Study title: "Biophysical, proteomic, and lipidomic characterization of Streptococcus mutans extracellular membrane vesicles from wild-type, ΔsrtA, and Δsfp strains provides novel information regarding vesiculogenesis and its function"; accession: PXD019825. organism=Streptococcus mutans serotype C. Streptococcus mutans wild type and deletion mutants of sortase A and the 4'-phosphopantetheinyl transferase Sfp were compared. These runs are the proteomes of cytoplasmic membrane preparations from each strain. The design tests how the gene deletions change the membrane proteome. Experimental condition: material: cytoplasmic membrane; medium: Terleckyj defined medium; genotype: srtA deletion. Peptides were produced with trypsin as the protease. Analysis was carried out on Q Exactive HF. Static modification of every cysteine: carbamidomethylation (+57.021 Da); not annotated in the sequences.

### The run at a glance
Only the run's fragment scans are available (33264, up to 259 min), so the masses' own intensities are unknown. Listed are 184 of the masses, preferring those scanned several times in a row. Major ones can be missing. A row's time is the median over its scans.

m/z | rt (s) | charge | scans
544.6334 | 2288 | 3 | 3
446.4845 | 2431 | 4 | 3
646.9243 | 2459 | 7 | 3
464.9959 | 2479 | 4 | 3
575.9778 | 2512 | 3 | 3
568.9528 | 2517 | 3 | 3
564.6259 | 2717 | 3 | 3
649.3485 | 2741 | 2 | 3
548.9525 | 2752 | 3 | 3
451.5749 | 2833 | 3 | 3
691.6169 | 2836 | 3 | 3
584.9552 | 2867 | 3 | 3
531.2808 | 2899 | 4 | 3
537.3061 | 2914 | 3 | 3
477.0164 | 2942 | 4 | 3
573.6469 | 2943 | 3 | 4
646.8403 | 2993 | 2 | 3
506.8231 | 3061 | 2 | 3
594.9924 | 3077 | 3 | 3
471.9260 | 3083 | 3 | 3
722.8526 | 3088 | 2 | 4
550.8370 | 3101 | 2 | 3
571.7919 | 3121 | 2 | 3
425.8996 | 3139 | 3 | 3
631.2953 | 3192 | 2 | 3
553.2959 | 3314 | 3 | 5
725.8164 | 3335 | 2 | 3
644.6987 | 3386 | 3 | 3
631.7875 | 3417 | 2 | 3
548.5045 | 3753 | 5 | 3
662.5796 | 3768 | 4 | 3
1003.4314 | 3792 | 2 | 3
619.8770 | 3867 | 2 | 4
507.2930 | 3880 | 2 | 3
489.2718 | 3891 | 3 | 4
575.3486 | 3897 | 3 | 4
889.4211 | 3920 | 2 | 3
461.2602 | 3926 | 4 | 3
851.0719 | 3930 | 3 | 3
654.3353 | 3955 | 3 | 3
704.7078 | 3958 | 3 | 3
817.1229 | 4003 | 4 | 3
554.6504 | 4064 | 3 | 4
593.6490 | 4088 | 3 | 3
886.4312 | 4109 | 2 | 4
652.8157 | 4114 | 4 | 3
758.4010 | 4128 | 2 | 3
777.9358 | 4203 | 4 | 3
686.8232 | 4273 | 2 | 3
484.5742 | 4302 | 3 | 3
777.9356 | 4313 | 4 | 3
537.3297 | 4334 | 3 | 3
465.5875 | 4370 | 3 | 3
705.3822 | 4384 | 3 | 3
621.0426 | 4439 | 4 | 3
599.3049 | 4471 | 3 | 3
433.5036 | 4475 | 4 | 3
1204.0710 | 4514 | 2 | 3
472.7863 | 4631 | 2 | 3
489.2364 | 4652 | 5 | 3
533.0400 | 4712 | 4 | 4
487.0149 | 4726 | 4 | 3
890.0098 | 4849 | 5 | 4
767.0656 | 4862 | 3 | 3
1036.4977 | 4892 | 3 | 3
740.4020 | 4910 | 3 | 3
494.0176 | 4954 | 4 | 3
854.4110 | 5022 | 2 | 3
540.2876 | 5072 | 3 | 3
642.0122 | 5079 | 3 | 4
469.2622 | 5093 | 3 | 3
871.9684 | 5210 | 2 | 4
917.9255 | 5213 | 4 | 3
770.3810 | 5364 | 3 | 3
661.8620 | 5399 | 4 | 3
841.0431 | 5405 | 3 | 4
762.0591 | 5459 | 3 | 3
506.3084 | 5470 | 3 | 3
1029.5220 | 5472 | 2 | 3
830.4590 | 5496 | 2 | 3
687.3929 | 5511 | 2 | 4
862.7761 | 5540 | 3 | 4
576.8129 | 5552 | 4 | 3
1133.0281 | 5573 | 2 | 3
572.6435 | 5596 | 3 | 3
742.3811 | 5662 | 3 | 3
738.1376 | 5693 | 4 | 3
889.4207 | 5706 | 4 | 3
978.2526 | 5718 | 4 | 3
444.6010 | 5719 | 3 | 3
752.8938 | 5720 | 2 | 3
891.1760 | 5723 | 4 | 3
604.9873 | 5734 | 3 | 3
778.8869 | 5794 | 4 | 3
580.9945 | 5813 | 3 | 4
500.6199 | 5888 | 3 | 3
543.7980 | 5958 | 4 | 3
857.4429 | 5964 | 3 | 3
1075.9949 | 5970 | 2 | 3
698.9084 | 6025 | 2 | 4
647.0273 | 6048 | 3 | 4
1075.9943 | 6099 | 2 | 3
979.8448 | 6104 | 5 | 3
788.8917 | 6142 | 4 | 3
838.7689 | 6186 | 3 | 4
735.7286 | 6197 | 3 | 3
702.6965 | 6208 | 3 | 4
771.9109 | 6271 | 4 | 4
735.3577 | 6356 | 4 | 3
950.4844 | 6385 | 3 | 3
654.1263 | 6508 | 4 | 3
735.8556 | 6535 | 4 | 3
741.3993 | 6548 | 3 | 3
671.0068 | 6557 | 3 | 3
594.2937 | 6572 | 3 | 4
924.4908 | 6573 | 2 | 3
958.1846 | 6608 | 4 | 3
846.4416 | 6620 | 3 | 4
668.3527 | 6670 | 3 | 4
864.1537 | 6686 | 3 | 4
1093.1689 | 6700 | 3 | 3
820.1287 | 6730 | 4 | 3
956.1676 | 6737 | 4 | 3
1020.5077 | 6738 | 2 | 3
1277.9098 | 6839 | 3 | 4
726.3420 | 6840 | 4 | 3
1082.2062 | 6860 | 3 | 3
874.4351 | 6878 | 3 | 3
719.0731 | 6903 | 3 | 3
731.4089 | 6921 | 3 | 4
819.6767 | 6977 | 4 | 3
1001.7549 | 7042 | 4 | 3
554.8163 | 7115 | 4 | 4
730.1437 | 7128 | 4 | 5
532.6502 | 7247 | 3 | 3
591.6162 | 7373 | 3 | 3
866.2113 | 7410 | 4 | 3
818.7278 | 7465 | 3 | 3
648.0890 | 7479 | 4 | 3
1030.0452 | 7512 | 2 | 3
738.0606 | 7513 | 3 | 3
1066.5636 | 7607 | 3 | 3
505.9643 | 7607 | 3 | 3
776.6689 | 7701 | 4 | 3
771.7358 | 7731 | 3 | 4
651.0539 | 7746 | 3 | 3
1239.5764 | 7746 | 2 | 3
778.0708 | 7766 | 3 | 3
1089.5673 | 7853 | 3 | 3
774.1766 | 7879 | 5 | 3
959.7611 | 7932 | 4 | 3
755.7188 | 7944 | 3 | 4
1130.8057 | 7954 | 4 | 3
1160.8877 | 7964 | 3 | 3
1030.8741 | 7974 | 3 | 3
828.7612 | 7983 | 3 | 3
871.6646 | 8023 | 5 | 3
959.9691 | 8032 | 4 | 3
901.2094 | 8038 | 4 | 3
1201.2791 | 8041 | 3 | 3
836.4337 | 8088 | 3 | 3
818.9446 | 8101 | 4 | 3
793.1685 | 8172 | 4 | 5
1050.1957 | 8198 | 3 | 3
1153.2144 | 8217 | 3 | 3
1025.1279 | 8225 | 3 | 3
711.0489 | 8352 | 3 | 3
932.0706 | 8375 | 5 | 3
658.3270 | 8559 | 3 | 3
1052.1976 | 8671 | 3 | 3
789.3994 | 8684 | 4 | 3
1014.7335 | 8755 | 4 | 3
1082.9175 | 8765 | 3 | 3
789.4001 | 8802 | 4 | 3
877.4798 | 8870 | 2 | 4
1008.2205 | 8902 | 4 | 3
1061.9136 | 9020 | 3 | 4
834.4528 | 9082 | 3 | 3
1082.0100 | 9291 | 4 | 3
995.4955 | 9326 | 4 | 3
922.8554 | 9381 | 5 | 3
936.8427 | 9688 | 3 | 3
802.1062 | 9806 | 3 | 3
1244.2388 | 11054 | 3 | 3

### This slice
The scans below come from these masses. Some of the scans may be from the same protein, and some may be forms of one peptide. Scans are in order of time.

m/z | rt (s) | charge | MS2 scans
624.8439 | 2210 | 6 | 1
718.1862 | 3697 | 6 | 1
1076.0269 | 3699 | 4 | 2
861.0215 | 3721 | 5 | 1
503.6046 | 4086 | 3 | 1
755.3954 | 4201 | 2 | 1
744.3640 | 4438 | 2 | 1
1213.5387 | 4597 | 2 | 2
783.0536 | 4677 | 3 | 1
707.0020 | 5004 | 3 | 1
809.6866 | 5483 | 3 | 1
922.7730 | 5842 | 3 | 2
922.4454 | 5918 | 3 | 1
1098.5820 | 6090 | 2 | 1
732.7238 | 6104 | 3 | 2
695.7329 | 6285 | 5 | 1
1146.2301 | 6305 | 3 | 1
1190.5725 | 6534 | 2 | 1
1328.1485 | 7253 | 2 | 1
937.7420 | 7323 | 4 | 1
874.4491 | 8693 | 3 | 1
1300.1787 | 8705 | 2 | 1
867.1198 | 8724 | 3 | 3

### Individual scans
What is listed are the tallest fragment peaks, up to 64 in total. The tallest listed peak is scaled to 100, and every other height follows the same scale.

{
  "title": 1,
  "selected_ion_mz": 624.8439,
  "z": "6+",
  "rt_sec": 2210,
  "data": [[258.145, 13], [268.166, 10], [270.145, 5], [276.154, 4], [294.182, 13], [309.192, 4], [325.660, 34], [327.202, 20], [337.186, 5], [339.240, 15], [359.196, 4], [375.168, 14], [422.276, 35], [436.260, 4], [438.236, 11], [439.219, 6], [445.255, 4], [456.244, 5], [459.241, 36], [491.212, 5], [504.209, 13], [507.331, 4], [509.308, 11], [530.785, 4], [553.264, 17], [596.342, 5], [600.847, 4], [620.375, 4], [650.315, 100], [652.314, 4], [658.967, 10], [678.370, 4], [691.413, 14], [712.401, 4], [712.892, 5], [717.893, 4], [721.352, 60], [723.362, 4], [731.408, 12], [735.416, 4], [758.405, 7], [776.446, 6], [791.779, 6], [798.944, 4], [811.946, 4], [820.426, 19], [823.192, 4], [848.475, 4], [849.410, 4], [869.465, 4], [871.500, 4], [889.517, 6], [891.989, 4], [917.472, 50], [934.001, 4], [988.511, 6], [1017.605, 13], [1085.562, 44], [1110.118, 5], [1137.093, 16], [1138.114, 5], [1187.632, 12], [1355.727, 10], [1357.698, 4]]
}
Likeliest peptide: EKPTPPVKPTAPTKPTYETEKPLKPAPVAPNYEK - probable, 90%
Protein: Major cell-surface adhesin PAc (pac, P11657) (or a close relative)
Fragment ions:
mz,ion
258.15,b_2
268.17,internal APV
270.15,internal PTA
276.15,y_2
294.18,internal PPV
325.66,y_5^2
327.20,a_3
337.19,b_3-18
339.24,internal KPL
359.20,internal TEK
375.17,internal PNY
422.28,internal PPVK
438.24,b_4-18
439.22,y_3
456.24,b_4
459.24,y_8^2
491.21,internal PTYE
504.21,internal PNYE
507.33,internal PLKPA
553.26,y_4
596.34,internal PTAPTK
620.38,internal PTPPVK
650.32,y_5
712.40,y_13^2
721.35,y_6
731.41,b_7-18
776.45,y_14^2
820.43,y_7
917.47,y_8
988.51,y_9
1085.56,y_10

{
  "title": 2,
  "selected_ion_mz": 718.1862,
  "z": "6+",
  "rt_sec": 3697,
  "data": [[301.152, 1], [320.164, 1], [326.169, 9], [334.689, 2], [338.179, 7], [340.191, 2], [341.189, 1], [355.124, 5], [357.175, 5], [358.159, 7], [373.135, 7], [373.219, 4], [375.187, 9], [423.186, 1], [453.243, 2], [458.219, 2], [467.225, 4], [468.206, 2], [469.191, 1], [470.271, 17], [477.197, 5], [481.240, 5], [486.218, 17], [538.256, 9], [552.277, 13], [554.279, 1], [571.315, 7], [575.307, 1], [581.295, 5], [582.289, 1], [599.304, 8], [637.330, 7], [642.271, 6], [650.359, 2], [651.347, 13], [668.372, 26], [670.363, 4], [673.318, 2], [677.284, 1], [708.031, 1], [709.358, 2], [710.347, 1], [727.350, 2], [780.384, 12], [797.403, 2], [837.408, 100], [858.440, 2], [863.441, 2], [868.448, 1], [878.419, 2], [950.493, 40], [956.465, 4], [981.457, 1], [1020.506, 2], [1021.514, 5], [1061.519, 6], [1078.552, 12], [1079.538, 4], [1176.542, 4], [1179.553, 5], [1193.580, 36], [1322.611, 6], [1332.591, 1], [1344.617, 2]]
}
Likeliest peptide: TPDQAEPNKPTPPTYETEKPLEPAPVEPSYEAEPTPPTR via the M+3 peak - probable, 90%
Protein: Major cell-surface adhesin PAc (pac, P11657) (or a close relative)
Fragment ions:
mz,ion
326.17,internal PVE
334.69,y_6^2
373.22,y_3
453.24,y_4-17
470.27,y_4
477.20,internal EPSY
571.32,y_5
642.27,b_6
650.36,y_6-18
651.35,y_6-17
668.37,y_6
673.32,internal PVEPSY
780.38,y_7-17
797.40,y_7
868.45,y_8
981.46,b_9
1179.55,b_11
1344.62,y_12

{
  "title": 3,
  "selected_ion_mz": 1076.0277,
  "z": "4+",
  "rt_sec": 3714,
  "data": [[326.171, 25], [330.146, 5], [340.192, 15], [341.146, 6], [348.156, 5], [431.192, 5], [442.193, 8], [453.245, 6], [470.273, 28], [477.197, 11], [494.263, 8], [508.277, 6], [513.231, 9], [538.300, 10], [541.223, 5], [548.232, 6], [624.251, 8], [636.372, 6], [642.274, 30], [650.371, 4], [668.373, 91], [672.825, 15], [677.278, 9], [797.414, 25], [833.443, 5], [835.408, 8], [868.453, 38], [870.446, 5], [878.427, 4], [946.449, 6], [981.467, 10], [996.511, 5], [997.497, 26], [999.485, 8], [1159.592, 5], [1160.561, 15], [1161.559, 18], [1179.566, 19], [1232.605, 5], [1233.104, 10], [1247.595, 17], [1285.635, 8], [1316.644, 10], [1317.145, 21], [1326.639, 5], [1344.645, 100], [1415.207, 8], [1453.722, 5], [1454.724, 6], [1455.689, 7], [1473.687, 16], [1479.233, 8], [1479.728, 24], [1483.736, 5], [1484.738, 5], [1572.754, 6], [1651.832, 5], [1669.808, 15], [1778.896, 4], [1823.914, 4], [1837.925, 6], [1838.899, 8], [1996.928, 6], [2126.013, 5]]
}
Likeliest peptide: TPDQAEPNKPTPPTYETEKPLEPAPVEPSYEAEPTPPTR - probable, 90%
Protein: Major cell-surface adhesin PAc (pac, P11657) (or a close relative)
Fragment ions:
mz,ion
326.17,internal PVE
330.15,internal PSY-18
341.15,internal PDQ
348.16,internal PSY
442.19,b_4
453.25,y_4-17
470.27,y_4
477.20,internal EPSY
494.26,internal PTPPT
508.28,internal PLEPA
513.23,b_5
538.30,internal PNKPT
541.22,internal PDQAE
548.23,internal PSYEA
642.27,b_6
668.37,y_6
672.83,y_12^2
677.28,internal PSYEAE
797.41,y_7
835.41,y_15^2
868.45,y_8
981.47,b_9
997.50,y_9
1160.56,y_10
1161.56,b_11-18
1179.57,b_11
1232.61,b_22^2
1233.10,b_22^2 iso1
1247.60,y_11
1316.64,b_24^2
1317.15,b_24^2 iso1
1326.64,y_12-18
1344.65,y_12
1455.69,y_13-18
1473.69,y_13
1479.23,b_27^2
1479.73,b_27^2 iso1
1572.75,y_14
1669.81,y_15
1996.93,b_18

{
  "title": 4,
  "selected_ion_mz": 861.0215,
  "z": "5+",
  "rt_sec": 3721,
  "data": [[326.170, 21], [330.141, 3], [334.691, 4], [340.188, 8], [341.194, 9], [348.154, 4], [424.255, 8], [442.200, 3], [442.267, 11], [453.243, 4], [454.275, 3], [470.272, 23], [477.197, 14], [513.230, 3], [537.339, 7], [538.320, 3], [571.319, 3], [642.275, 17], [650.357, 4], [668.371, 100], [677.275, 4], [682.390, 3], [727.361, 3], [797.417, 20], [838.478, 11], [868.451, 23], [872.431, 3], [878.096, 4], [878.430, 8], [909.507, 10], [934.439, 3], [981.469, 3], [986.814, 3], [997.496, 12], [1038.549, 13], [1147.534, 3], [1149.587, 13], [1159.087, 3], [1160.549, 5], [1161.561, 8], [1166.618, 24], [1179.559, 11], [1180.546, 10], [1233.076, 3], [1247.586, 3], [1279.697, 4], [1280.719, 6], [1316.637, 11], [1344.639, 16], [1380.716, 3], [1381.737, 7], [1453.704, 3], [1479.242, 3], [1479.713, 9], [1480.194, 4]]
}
Same neutral mass as scan 3, at another charge and at about the same time. Shared peaks include that scan's y_4, y_6, y_7, y_8, y_9, y_10, y_11 and y_12.
Likeliest peptide: TPDQAEPNKPTPPTYETEKPLEPAPVEPSYEAEPTPPTR - probable, 90%
Protein: Major cell-surface adhesin PAc (pac, P11657) (or a close relative)
Fragment ions:
mz,ion
326.17,internal PVE
334.69,y_6^2
340.19,internal PLE
348.15,internal PSY
424.26,internal KPTP
442.20,b_4
453.24,y_4-17
470.27,y_4
477.20,internal EPSY
513.23,b_5
571.32,y_5
642.28,b_6
650.36,y_6-18
668.37,y_6
677.28,internal PSYEAE
797.42,y_7
868.45,y_8
878.10,b_24^3
878.43,b_24^3 iso1
934.44,b_17^2
981.47,b_9
997.50,y_9
1159.09,b_21-18^2
1160.55,y_10
1161.56,b_11-18
1179.56,b_11
1247.59,y_11
1316.64,b_24^2
1344.64,y_12
1479.24,b_27^2
Probably co-isolated: LINTIQEAGVEVIHGK, charge 2, m/z 860.98; its peaks: y_3 341.19, b_4 442.27, y_4 454.28, y_6 682.39, y_8 838.48, y_11 1166.62, y_12 1279.70

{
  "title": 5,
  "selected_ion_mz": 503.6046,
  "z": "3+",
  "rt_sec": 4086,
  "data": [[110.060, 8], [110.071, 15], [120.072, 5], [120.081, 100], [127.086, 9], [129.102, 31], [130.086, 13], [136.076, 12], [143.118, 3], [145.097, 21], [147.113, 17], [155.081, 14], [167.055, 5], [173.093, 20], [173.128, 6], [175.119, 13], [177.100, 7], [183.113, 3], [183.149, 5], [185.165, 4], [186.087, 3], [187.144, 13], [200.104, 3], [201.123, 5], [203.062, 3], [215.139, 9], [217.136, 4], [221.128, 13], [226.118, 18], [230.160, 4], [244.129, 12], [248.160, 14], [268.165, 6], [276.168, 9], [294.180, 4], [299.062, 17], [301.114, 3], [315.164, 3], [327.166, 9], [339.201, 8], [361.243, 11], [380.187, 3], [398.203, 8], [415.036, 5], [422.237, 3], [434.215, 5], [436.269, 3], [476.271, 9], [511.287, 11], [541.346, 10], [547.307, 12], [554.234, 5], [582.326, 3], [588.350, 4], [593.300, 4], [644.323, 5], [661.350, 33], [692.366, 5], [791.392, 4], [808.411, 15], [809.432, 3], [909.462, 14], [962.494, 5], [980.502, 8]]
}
Likeliest peptide: ATAATLATFNADLTK - confident, 99%
Protein: Major cell-surface adhesin PAc (pac, P11657) (or a close relative)
Fragment ions:
mz,ion
120.08,immonium F
129.10,y_1-18
130.09,y_1-17
145.10,a_2
147.11,y_1
155.08,b_2-18
173.09,b_2
186.09,internal NA
187.14,internal TL-28
215.14,internal TL
226.12,b_3-18
244.13,b_3
248.16,y_2
301.11,internal NAD
315.16,b_4
361.24,y_3
398.20,b_5-18
476.27,y_4
511.29,b_6-18
547.31,y_5
582.33,b_7-18
644.32,y_6-17
661.35,y_6
791.39,y_7-17
808.41,y_7
909.46,y_8
962.49,b_10
980.50,y_9

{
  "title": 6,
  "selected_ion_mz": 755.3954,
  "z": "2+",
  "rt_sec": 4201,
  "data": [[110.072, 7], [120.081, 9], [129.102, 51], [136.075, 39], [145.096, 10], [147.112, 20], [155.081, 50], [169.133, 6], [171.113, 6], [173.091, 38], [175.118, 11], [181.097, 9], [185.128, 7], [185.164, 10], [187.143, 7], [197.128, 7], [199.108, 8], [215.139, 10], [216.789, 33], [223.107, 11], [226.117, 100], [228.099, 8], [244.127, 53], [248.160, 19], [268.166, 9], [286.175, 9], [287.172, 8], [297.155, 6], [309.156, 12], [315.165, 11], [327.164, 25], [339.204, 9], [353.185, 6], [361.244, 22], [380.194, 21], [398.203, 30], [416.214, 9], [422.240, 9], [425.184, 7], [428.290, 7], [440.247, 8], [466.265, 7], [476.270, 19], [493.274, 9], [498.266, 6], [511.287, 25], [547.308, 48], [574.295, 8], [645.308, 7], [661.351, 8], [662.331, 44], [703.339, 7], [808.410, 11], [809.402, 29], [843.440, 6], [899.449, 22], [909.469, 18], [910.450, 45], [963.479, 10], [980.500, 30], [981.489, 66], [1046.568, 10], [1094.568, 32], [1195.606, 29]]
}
Relative to scan 5, the neutral mass is about 0.98 Da heavier. Recurring here: scan 5's b_2, b_3, b_4, y_1, y_2, y_3, y_4 and y_5. Shifted by that mass: that scan's b_10 to 963.48, y_6 to 662.33, y_7 to 809.40, y_8 to 910.45, y_9 to 981.49.
Likeliest peptide: ATAATLATFN[Deamidated]ADLTK - confident, 98%
Protein: Major cell-surface adhesin PAc (pac, P11657) (or a close relative)
Fragment ions:
mz,ion
120.08,immonium F
129.10,y_1-18
145.10,a_2
147.11,y_1
155.08,b_2-18
173.09,b_2
185.13,internal LA
187.14,internal TL-28
197.13,internal TL-18
215.14,internal TL
226.12,b_3-18
244.13,b_3
248.16,y_2
268.17,internal ATL-18
286.18,internal ATL
287.17,a_4
297.16,b_4-18
315.17,b_4
361.24,y_3
398.20,b_5-18
416.21,b_5
476.27,y_4
511.29,b_6-18
547.31,y_5
645.31,y_6-17
662.33,y_6
809.40,y_7
910.45,y_8
963.48,b_10
981.49,y_9
1094.57,y_10
1195.61,y_11

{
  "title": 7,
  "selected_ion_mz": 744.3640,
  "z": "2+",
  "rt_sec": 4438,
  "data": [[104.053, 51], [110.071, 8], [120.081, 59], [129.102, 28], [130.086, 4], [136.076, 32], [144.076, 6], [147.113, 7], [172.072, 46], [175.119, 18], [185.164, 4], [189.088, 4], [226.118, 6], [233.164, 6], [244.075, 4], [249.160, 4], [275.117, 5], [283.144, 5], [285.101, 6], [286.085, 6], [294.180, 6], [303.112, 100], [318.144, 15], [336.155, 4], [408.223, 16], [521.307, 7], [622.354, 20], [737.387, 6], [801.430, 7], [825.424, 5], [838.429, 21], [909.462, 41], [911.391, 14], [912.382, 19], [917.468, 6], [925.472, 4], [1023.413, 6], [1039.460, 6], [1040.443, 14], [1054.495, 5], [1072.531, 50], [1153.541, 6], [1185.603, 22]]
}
Likeliest peptide: NGMIYATDTLNFK - confident, 99%
Protein: Major cell-surface adhesin PAc (pac, P11657)
Fragment ions:
mz,ion
104.05,immonium M
120.08,immonium F
129.10,y_1-18
130.09,y_1-17
136.08,immonium Y
144.08,a_2
147.11,y_1
172.07,b_2
275.12,a_3
285.10,b_3-18
286.09,b_3-17
294.18,y_2
303.11,b_3
318.14,internal YAT-18
336.16,internal YAT
408.22,y_3
521.31,y_4
622.35,y_5
737.39,y_6
838.43,y_7
909.46,y_8
1072.53,y_9
1185.60,y_10

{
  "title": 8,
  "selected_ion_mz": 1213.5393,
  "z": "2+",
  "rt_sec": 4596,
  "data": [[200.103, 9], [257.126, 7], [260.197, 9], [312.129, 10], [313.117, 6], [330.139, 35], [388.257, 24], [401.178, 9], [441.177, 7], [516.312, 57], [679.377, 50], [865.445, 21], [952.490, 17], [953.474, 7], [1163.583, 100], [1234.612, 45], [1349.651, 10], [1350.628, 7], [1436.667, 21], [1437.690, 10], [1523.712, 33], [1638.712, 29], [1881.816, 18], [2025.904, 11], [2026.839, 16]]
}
Likeliest peptide: NSQAGSGWDSSDAPNSWYGAGAIK - confident, 99%
Protein: Major cell-surface adhesin PAc (pac, P11657)
Fragment ions:
mz,ion
200.10,internal QA
257.13,internal QAG
260.20,y_2
312.13,b_3-18
313.12,b_3-17
330.14,b_3
388.26,y_4
401.18,b_4
441.18,b_5-17
516.31,y_6
679.38,y_7
865.45,y_8
952.49,y_9
1163.58,y_11
1234.61,y_12
1349.65,y_13
1436.67,y_14
1523.71,y_15
1638.71,y_16
1881.82,y_18
2025.90,y_20

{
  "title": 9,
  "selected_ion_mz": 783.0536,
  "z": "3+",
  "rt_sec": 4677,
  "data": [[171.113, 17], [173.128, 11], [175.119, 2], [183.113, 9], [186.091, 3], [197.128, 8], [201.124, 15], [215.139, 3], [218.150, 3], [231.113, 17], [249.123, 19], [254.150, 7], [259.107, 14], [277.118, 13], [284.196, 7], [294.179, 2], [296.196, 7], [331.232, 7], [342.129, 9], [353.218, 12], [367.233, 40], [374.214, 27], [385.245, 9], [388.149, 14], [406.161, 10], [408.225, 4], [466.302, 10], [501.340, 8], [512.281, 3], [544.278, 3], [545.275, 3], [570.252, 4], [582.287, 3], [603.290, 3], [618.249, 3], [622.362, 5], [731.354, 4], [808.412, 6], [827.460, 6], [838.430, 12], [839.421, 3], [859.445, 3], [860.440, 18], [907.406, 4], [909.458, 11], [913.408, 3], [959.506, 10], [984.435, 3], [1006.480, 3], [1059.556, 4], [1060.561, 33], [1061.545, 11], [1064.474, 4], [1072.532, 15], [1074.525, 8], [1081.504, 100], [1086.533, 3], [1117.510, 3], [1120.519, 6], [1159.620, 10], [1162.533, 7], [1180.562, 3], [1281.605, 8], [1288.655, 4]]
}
Against scan 7, the neutral mass is about 859.43 Da heavier. Recurring here: scan 7's y_2, y_3, y_5, y_7, y_8 and y_9. Shifted by that mass: scan 7's b_3 to 1162.53 (b_12 here).
Likeliest peptide: ISGSSIGEKN[Deamidated]GMIYATDTLNFK - probable, 85%
Protein: Major cell-surface adhesin PAc (pac, P11657)
Fragment ions:
mz,ion
173.13,a_2
183.11,b_2-18
201.12,b_2
294.18,y_2
408.23,y_3
622.36,y_5
731.35,b_8
838.43,y_7
859.45,b_9
909.46,y_8
1072.53,y_9
1162.53,b_12

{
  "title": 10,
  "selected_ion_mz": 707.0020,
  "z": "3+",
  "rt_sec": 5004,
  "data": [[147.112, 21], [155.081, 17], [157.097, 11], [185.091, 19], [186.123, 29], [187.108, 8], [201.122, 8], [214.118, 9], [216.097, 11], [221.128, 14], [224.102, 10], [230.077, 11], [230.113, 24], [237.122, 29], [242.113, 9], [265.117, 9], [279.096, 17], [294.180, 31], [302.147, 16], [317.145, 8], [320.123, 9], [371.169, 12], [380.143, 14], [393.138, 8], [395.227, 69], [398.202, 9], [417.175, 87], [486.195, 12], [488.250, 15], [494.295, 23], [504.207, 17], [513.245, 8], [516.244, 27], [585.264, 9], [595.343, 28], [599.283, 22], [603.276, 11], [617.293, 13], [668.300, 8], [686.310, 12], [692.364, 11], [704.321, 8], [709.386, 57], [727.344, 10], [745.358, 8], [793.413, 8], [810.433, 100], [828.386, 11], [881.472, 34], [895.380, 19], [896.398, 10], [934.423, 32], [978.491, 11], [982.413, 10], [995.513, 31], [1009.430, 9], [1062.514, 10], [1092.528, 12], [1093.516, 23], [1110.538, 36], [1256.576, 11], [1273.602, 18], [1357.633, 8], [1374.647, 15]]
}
Likeliest peptide: AASPGFDVTYDNATNTVTFK - confident, 99%
Protein: Major cell-surface adhesin PAc (pac, P11657) (or a close relative)
Fragment ions:
mz,ion
147.11,y_1
155.08,internal PG
157.10,internal SP-28
185.09,internal SP
201.12,internal VT
216.10,internal TN
224.10,internal SPG-18
230.08,internal DN
230.11,b_3
237.12,internal TY-28
242.11,internal SPG
265.12,internal TY
279.10,internal YD
294.18,y_2
302.15,internal PGF
317.15,internal TNT
320.12,internal GFD
380.14,internal TYD
393.14,internal YDN
395.23,y_3
417.18,internal PGFD
494.30,y_4
513.25,b_6-18
516.24,internal PGFDV
595.34,y_5
617.29,internal PGFDVT
692.36,y_6-17
709.39,y_6
727.34,b_8-18
793.41,y_7-17
810.43,y_7
828.39,b_9-18
881.47,y_8
978.49,y_9-17
995.51,y_9
1092.53,y_10-18
1093.52,y_10-17
1110.54,y_10
1256.58,y_11-17
1273.60,y_11
1357.63,y_12-17
1374.65,y_12

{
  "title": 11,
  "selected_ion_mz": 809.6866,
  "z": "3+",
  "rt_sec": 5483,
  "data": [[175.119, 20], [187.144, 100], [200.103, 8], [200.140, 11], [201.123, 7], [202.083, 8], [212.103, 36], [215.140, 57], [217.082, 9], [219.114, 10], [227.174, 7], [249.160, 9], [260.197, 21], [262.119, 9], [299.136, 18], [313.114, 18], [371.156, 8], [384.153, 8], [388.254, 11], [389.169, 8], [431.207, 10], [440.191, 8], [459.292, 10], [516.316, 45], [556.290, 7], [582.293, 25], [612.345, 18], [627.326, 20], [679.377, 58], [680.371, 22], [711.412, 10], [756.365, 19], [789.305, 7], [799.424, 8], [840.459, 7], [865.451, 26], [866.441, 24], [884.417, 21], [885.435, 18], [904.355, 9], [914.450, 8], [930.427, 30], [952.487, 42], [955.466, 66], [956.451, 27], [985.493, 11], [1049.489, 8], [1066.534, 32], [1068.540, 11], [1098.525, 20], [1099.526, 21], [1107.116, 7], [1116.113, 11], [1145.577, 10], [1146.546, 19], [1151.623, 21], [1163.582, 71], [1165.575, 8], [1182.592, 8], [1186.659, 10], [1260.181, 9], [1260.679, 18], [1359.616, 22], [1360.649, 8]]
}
Compared with scan 8, this peptide measures about 0.97 Da heavier. Shared peaks include scan 8's y_2, y_4, y_6, y_7, y_8, y_9 and y_11.
Likeliest peptide: NSQ[Deamidated]AGSGWDSSDAPNSWYGAGAIK - possible, 60% or N[Deamidated]SQAGSGWDSSDAPNSWYGAGAIK - unlikely, 30%
Too few site-determining ions to place the modification firmly.
Protein: Major cell-surface adhesin PAc (pac, P11657)
Fragment ions, taking the likeliest candidate:
mz,ion
200.10,internal AGA
202.08,b_2
260.20,y_2
299.14,internal PNS
313.11,b_3-18
371.16,internal SDAP
384.15,b_4-18
388.25,y_4
459.29,y_5
516.32,y_6
582.29,y_11^2
679.38,y_7
789.31,b_8
865.45,y_8
904.36,b_9
952.49,y_9
1049.49,y_10-17
1066.53,y_10
1145.58,y_11-18
1146.55,y_11-17
1163.58,y_11

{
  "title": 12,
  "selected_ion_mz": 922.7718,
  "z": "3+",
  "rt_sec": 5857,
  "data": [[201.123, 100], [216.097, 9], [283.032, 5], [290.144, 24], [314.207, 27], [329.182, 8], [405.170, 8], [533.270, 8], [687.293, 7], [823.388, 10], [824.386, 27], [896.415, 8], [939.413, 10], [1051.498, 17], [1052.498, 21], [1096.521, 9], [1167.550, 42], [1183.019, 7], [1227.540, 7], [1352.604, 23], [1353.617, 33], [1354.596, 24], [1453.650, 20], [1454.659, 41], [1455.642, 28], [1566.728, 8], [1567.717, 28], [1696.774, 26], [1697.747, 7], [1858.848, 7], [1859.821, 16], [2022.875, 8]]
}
Likeliest peptide: TVLAGSTNYYELTWDLDQYKN[Deamidated]DR - confident, 99%
Protein: Major cell-surface adhesin PAc (pac, P11657) (or a close relative)
Fragment ions:
mz,ion
201.12,b_2
216.10,internal TN
290.14,y_2
314.21,b_3
329.18,internal LAGS
405.17,y_3
533.27,y_4
824.39,y_6
939.41,y_7
1052.50,y_8
1183.02,y_19-17^2
1353.62,y_10
1454.66,y_11
1567.72,y_12
1696.77,y_13
1697.75,b_15-17
1859.82,y_14
2022.88,y_15

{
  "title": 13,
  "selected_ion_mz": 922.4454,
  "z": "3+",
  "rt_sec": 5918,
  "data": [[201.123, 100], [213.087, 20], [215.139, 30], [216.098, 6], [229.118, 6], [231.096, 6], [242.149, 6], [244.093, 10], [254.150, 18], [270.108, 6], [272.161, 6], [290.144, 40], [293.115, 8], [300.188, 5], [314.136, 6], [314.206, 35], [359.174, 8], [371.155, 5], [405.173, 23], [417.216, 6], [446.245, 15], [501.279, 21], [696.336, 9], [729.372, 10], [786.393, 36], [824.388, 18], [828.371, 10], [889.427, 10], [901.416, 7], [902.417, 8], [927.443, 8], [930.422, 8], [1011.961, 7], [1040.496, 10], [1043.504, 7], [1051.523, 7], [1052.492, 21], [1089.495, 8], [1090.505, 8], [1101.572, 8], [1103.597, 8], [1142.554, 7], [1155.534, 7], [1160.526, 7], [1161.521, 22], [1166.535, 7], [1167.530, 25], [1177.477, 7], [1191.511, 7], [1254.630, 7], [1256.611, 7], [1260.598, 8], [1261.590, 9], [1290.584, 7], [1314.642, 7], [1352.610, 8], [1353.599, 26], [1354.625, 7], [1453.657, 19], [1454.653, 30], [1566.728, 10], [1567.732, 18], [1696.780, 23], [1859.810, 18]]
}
Compared with scan 12, the neutral mass is about 0.98 Da lighter. The peaks in common include that scan's b_2, b_3 and y_2. Shifted by that mass: scan 12's y_8 to 1051.52, y_10 to 1352.61, y_11 to 1453.66, y_12 to 1566.73.
Likeliest peptide: TVLAGSTNYYELTWDLDQYKNDR - probable, 90%
Protein: Major cell-surface adhesin PAc (pac, P11657) (or a close relative)
Fragment ions:
mz,ion
201.12,b_2
216.10,internal AGS
242.15,internal LAG
290.14,y_2
314.21,b_3
889.43,b_9-18
1051.52,y_8
1052.49,b_10-18
1166.54,y_9
1352.61,y_10
1453.66,y_11
1454.65,y_11 iso1
1566.73,y_12
1567.73,y_12 iso1
1696.78,b_15-18
Probably co-isolated: NMITGAAQM[Oxidation]DGAILVVASTDGPMPQTR, charge 3, m/z 921.12; its peaks: b_3 359.17, y_4 501.28, y_7 786.39, y_8 901.42, y_10 1089.50, y_11 1160.53

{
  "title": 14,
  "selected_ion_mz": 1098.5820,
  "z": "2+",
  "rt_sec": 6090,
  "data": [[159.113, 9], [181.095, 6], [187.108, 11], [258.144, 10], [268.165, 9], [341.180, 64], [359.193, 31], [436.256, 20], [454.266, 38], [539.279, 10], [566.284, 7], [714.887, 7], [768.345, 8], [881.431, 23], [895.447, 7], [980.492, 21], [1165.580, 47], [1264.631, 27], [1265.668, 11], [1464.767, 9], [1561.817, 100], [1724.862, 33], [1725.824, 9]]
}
Likeliest peptide: SVATIYPTVVGQVLNDGATYK - confident, 99%
Protein: Major cell-surface adhesin PAc (pac, P11657) (or a close relative)
Fragment ions:
mz,ion
159.11,a_2
187.11,b_2
258.14,b_3
341.18,b_4-18
359.19,b_4
454.27,b_5-18
539.28,y_5
768.35,y_7
881.43,y_8
980.49,y_9
1165.58,y_11
1264.63,y_12
1464.77,y_14
1561.82,y_15
1724.86,y_16

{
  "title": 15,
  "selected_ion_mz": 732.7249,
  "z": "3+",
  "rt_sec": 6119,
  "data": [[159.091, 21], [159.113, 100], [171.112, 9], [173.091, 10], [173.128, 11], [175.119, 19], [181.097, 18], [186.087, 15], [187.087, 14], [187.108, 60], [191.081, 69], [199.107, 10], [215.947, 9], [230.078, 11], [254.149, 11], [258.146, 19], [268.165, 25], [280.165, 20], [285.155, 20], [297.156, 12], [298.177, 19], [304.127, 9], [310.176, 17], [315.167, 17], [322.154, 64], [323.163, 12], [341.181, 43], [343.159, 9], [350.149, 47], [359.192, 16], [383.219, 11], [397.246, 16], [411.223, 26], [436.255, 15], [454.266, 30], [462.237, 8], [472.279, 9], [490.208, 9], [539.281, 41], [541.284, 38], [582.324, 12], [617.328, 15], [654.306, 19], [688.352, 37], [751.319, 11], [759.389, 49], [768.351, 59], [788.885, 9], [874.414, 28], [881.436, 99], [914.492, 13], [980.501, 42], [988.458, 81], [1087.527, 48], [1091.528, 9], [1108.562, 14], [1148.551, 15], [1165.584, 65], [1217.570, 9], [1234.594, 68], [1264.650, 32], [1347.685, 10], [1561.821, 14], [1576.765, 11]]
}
Same neutral mass as scan 14, in a different charge state and at about the same time. Recurring here: scan 14's b_4, y_5, y_7, y_8, y_9, y_11, y_12 and y_15.
Likeliest peptide: SVATIYPTVVGQVLNDGATYK - confident, 99%
Protein: Major cell-surface adhesin PAc (pac, P11657) (or a close relative)
Fragment ions:
mz,ion
159.11,a_2
171.11,internal VA
173.09,internal AT
181.10,internal PT-18
186.09,internal GQ
187.11,b_2
199.11,internal PT
230.08,internal ND
258.15,b_3
280.17,internal PTV-18
285.16,internal VGQ
298.18,internal PTV
310.18,y_2
341.18,b_4-18
343.16,internal LND
359.19,b_4
397.25,internal PTVV
411.22,y_3
454.27,b_5-18
472.28,b_5
539.28,y_5
582.32,internal PTVVGQ
617.33,b_6-18
654.31,y_6
751.32,y_7-17
768.35,y_7
881.44,y_8
914.49,b_9-18
980.50,y_9
1091.53,y_10-17
1108.56,y_10
1148.55,y_11-17
1165.58,y_11
1264.65,y_12
1561.82,y_15
Probably co-isolated: YWASLGDGIFVNDAFGTAHR, charge 3, m/z 733.02; its peaks: y_1 175.12, b_2 350.15, y_5 541.28, y_6 688.35, y_7 759.39, y_8 874.41, y_9 988.46, y_10 1087.53, y_11 1234.59, y_12 1347.69

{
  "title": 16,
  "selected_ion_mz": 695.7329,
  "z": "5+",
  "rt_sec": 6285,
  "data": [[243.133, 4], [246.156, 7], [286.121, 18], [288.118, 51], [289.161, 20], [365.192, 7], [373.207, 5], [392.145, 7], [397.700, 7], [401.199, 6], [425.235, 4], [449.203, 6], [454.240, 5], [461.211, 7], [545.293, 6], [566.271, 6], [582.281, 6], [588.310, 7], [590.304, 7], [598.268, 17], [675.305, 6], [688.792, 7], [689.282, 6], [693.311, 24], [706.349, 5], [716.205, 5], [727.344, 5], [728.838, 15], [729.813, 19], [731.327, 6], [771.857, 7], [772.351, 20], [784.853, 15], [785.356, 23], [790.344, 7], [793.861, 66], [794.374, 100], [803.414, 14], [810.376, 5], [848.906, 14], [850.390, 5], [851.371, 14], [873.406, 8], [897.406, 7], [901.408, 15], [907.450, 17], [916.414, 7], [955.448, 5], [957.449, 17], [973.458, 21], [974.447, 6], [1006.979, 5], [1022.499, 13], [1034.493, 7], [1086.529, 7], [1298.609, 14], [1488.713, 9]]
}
Likeliest peptide: TADLPAGRDETTSFVLVDPLPSGYQFNPEATK, carrying a calcium ion in place of two protons (+37.947 Da) at an undetermined site - possible, 40%
Protein: Major cell-surface adhesin PAc (pac, P11657) (or a close relative), if the peptide is right
Fragment ions:
mz,ion
288.12,b_3
373.21,a_4
401.20,b_4
425.24,internal LVDP
688.79,y_12^2
784.85,y_14-18^2
785.36,y_14-17^2
793.86,y_14^2
851.37,y_15^2
957.45,y_17^2
1006.98,y_18^2

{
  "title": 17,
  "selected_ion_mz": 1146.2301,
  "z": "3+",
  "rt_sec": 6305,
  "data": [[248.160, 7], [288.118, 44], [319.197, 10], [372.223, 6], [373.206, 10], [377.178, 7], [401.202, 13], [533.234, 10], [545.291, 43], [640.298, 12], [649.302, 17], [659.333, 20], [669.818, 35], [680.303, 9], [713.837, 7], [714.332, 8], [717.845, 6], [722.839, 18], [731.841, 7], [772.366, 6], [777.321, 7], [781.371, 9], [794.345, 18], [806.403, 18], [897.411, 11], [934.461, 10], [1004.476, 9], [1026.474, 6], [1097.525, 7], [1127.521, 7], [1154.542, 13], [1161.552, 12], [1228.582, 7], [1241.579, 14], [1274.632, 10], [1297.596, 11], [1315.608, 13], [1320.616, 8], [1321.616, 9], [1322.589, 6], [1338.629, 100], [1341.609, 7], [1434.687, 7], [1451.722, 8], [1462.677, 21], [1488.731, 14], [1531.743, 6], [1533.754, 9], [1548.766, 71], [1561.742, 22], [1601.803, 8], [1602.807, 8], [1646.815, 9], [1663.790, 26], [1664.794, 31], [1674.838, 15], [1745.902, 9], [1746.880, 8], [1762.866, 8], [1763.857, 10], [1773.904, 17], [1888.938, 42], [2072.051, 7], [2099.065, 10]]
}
Likeliest peptide: TADLPAGRDETTSFVLVDPLPSGYQFNPEATK - confident, 99%
Protein: Major cell-surface adhesin PAc (pac, P11657) (or a close relative)
Fragment ions:
mz,ion
248.16,y_2
288.12,b_3
319.20,y_3
373.21,a_4
401.20,b_4
533.23,internal PSGYQ
545.29,y_5
649.30,b_13-18^2
659.33,y_6
669.82,y_12^2
680.30,internal PSGYQF
717.85,y_13-17^2
722.84,b_14-18^2
731.84,b_14^2
772.37,b_15-18^2
781.37,b_15^2
806.40,y_7
934.46,y_8
1026.47,b_10
1097.53,y_9
1127.52,b_11
1154.54,y_10
1228.58,b_12
1241.58,y_11
1297.60,b_13-18
1315.61,b_13
1320.62,y_12-18
1321.62,y_12-17
1338.63,y_12
1434.69,a_14
1451.72,y_13
1462.68,b_14
1531.74,y_14-17
1533.75,a_15
1548.77,y_14
1561.74,b_15
1663.79,y_15
1664.79,y_15 iso1
1674.84,b_16
1745.90,a_17
1762.87,y_16
1763.86,y_16 iso1
1773.90,b_17
1888.94,b_18
2099.07,b_20

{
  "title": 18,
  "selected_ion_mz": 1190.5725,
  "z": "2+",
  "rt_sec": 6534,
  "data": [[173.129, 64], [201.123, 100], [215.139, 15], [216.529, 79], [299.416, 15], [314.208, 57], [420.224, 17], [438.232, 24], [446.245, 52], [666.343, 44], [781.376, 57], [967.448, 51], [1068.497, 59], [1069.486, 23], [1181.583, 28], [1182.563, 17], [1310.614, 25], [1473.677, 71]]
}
Relative to scan 13, this peptide measures about 385.18 Da lighter. Shared peaks include that scan's b_2 and b_3. Shifted by that mass: that scan's y_8 to 666.34 (y_5 here), y_10 to 967.45 (y_7 here), y_11 to 1068.50 (y_8 here).
Likeliest peptide: TVLAGSTNYYELTWDLDQYK - confident, 99%
Protein: Major cell-surface adhesin PAc (pac, P11657) (or a close relative)
Fragment ions:
mz,ion
173.13,a_2
201.12,b_2
215.14,internal LT
314.21,b_3
420.22,y_3-18
438.23,y_3
666.34,y_5
781.38,y_6
967.45,y_7
1068.50,y_8
1181.58,y_9
1310.61,y_10
1473.68,y_11

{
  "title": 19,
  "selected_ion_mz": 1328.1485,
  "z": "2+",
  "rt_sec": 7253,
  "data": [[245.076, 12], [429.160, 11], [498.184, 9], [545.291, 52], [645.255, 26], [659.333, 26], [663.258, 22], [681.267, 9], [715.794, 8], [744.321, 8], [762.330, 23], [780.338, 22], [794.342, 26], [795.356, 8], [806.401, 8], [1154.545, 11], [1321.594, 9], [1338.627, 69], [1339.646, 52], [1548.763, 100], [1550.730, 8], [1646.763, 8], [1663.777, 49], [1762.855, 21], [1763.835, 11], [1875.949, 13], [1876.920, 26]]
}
Relative to scan 17, this peptide measures about 781.39 Da lighter. Recurring here: scan 17's y_5, y_6, y_7, y_10, y_12, y_14, y_15 and y_16. Moved by the same mass: scan 17's b_15 to 780.34 (b_7 here).
Likeliest peptide: DETTSFVLVDPLPSGYQFNPEATK - probable, 90%
Protein: Major cell-surface adhesin PAc (pac, P11657) (or a close relative)
Fragment ions:
mz,ion
245.08,b_2
429.16,b_4-18
545.29,y_5
659.33,y_6
663.26,b_6-18
681.27,b_6
762.33,b_7-18
780.34,b_7
806.40,y_7
1154.55,y_10
1321.59,y_12-17
1338.63,y_12
1548.76,y_14
1646.76,y_15-17
1663.78,y_15
1762.86,y_16
1875.95,y_17

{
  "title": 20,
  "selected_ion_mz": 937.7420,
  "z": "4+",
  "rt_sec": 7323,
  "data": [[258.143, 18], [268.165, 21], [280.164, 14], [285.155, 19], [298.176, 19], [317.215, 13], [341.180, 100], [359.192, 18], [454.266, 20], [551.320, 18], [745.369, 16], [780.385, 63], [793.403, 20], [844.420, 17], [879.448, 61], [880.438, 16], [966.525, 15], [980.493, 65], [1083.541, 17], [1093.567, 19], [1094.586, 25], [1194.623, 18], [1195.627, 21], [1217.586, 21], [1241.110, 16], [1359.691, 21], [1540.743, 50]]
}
Likeliest peptide: SVATIYPTVVGQVLNDGATYKNNFTLTVNDAYGIK via the M+1 peak - likely, 75%
Protein: Major cell-surface adhesin PAc (pac, P11657) (or a close relative), if the peptide is right
Fragment ions:
mz,ion
258.14,b_3
285.16,internal VGQ
317.22,y_3
341.18,b_4-18
359.19,b_4
454.27,b_5-18
551.32,y_5
780.39,y_7
844.42,y_23^3
879.45,y_8
980.49,y_9
1093.57,y_10
1194.62,y_11
1195.63,y_11 iso1

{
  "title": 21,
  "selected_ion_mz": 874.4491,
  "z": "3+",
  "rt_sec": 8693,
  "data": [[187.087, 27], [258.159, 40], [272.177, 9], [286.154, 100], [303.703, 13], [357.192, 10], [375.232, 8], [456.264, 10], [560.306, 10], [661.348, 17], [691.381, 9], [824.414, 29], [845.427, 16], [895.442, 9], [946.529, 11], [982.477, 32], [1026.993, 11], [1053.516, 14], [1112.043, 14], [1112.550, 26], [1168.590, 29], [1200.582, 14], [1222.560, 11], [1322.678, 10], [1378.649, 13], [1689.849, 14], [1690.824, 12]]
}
Likeliest peptide: not identified

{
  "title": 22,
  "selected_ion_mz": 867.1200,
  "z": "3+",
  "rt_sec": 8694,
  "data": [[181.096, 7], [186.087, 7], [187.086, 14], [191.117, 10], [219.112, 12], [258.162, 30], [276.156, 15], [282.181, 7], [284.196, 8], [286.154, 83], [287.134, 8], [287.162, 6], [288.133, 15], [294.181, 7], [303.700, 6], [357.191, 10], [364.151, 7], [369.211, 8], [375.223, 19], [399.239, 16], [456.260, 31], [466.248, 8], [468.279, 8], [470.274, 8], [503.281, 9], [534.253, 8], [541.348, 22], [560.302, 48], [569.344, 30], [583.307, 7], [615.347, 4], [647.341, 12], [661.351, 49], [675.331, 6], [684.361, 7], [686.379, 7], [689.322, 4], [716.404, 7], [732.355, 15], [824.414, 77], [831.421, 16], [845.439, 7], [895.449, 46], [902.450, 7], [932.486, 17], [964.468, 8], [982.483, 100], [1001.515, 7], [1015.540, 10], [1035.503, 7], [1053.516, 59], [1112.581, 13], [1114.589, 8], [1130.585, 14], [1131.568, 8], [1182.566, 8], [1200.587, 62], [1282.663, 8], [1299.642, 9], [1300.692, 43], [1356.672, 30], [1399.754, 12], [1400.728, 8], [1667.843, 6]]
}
Likeliest peptide: VWLGIFTDPTLGVFASAYTGQVEK - confident, 99%
Protein: Major cell-surface adhesin PAc (pac, P11657) (or a close relative)
Fragment ions:
mz,ion
186.09,internal GQ
191.12,internal FA-28
219.11,internal FA
258.16,a_2
276.16,y_2
284.20,internal LGI
286.15,b_2
287.13,internal TGQ
357.19,internal WLG
364.15,internal FTD
369.21,internal PTLG
375.22,y_3
399.24,b_3
456.26,b_4
468.28,internal PTLGV
470.27,internal WLGI
503.28,y_4
541.35,a_5
560.30,y_5
569.34,b_5
615.35,internal PTLGVF
661.35,y_6
824.41,y_7
895.45,y_8
932.49,b_8
964.47,y_9-18
982.48,y_9
1035.50,y_10-18
1053.52,y_10
1112.58,b_10-18
1130.59,b_10
1182.57,y_11-18
1200.59,y_11
1300.69,b_12
1356.67,y_13
1399.75,b_13

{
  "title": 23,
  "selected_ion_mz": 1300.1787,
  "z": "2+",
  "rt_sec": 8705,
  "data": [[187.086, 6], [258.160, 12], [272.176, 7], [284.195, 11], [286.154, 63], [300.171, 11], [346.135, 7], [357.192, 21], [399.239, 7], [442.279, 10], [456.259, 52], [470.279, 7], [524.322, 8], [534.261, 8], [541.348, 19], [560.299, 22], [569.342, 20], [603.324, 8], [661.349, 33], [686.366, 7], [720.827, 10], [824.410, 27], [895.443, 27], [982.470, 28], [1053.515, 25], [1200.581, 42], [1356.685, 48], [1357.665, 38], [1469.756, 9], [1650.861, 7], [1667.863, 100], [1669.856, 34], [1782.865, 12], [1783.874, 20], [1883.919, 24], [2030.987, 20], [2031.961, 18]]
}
Same neutral mass as scan 22, in a different charge state and at about the same time. Recurring here: that scan's y_5, y_6, y_7, y_8, y_9, y_10, y_11 and y_13.
Likeliest peptide: VWLGIFTDPTLGVFASAYTGQVEK - confident, 99%
Protein: Major cell-surface adhesin PAc (pac, P11657) (or a close relative)
Fragment ions:
mz,ion
258.16,a_2
272.18,internal WL-28
284.20,internal LGI
286.15,b_2
300.17,internal WL
357.19,internal WLG
399.24,b_3
456.26,b_4
541.35,a_5
560.30,y_5
569.34,b_5
661.35,y_6
824.41,y_7
895.44,y_8
982.47,y_9
1053.52,y_10
1200.58,y_11
1356.69,y_13
1469.76,y_14
1650.86,y_16-17
1667.86,y_16
1782.87,y_17
1783.87,y_17 iso1
1883.92,y_18
2030.99,y_19

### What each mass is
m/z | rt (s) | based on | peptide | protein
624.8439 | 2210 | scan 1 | EKPTPPVKPTAPTKPTYETEKPLKPAPVAPNYEK | pac (or a close relative)
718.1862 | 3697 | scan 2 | TPDQAEPNKPTPPTYETEKPLEPAPVEPSYEAEPTPPTR via the M+3 peak | pac (or a close relative)
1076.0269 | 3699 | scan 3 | TPDQAEPNKPTPPTYETEKPLEPAPVEPSYEAEPTPPTR | pac (or a close relative)
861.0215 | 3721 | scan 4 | TPDQAEPNKPTPPTYETEKPLEPAPVEPSYEAEPTPPTR | pac (or a close relative)
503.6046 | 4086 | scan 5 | ATAATLATFNADLTK | pac (or a close relative)
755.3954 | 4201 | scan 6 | ATAATLATFN[Deamidated]ADLTK | pac (or a close relative)
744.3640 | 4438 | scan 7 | NGMIYATDTLNFK | pac
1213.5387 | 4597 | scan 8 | NSQAGSGWDSSDAPNSWYGAGAIK | pac
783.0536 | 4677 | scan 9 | ISGSSIGEKN[Deamidated]GMIYATDTLNFK | pac
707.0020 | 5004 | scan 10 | AASPGFDVTYDNATNTVTFK | pac (or a close relative)
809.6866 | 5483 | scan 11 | NSQ[Deamidated]AGSGWDSSDAPNSWYGAGAIK (site uncertain) | pac
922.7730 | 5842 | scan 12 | TVLAGSTNYYELTWDLDQYKN[Deamidated]DR | pac (or a close relative)
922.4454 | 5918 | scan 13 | TVLAGSTNYYELTWDLDQYKNDR | pac (or a close relative)
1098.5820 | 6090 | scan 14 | SVATIYPTVVGQVLNDGATYK | pac (or a close relative)
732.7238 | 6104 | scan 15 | SVATIYPTVVGQVLNDGATYK | pac (or a close relative)
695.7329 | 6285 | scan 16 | TADLPAGRDETTSFVLVDPLPSGYQFNPEATK with a calcium ion in place of two protons (+37.947 Da); the site is not settled (only a guess) | pac (or a close relative), if the peptide is right
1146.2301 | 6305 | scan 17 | TADLPAGRDETTSFVLVDPLPSGYQFNPEATK | pac (or a close relative)
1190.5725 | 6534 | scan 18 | TVLAGSTNYYELTWDLDQYK | pac (or a close relative)
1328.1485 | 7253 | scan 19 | DETTSFVLVDPLPSGYQFNPEATK | pac (or a close relative)
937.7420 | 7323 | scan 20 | SVATIYPTVVGQVLNDGATYKNNFTLTVNDAYGIK via the M+1 peak (uncertain) | pac (or a close relative), if the peptide is right
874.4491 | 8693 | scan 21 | unassigned | -
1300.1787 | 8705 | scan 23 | VWLGIFTDPTLGVFASAYTGQVEK | pac (or a close relative)
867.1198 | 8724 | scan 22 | VWLGIFTDPTLGVFASAYTGQVEK | pac (or a close relative)

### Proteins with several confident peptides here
- Scans 1, 2, 3, 4, 5, 6, 7, 8, 9, 10, 11, 12, 13, 14, 15, 17, 18, 19, 22 and 23: 13 peptides of Major cell-surface adhesin PAc (pac, P11657). These scans cover residues 642-665, 717-738, 751-774, 833-866, 874-912, 1032-1119 and 1174-1196 of its 1565 residues. 10 of the peptides could also come from a close relative. Scans 16 and 20 may belong here too.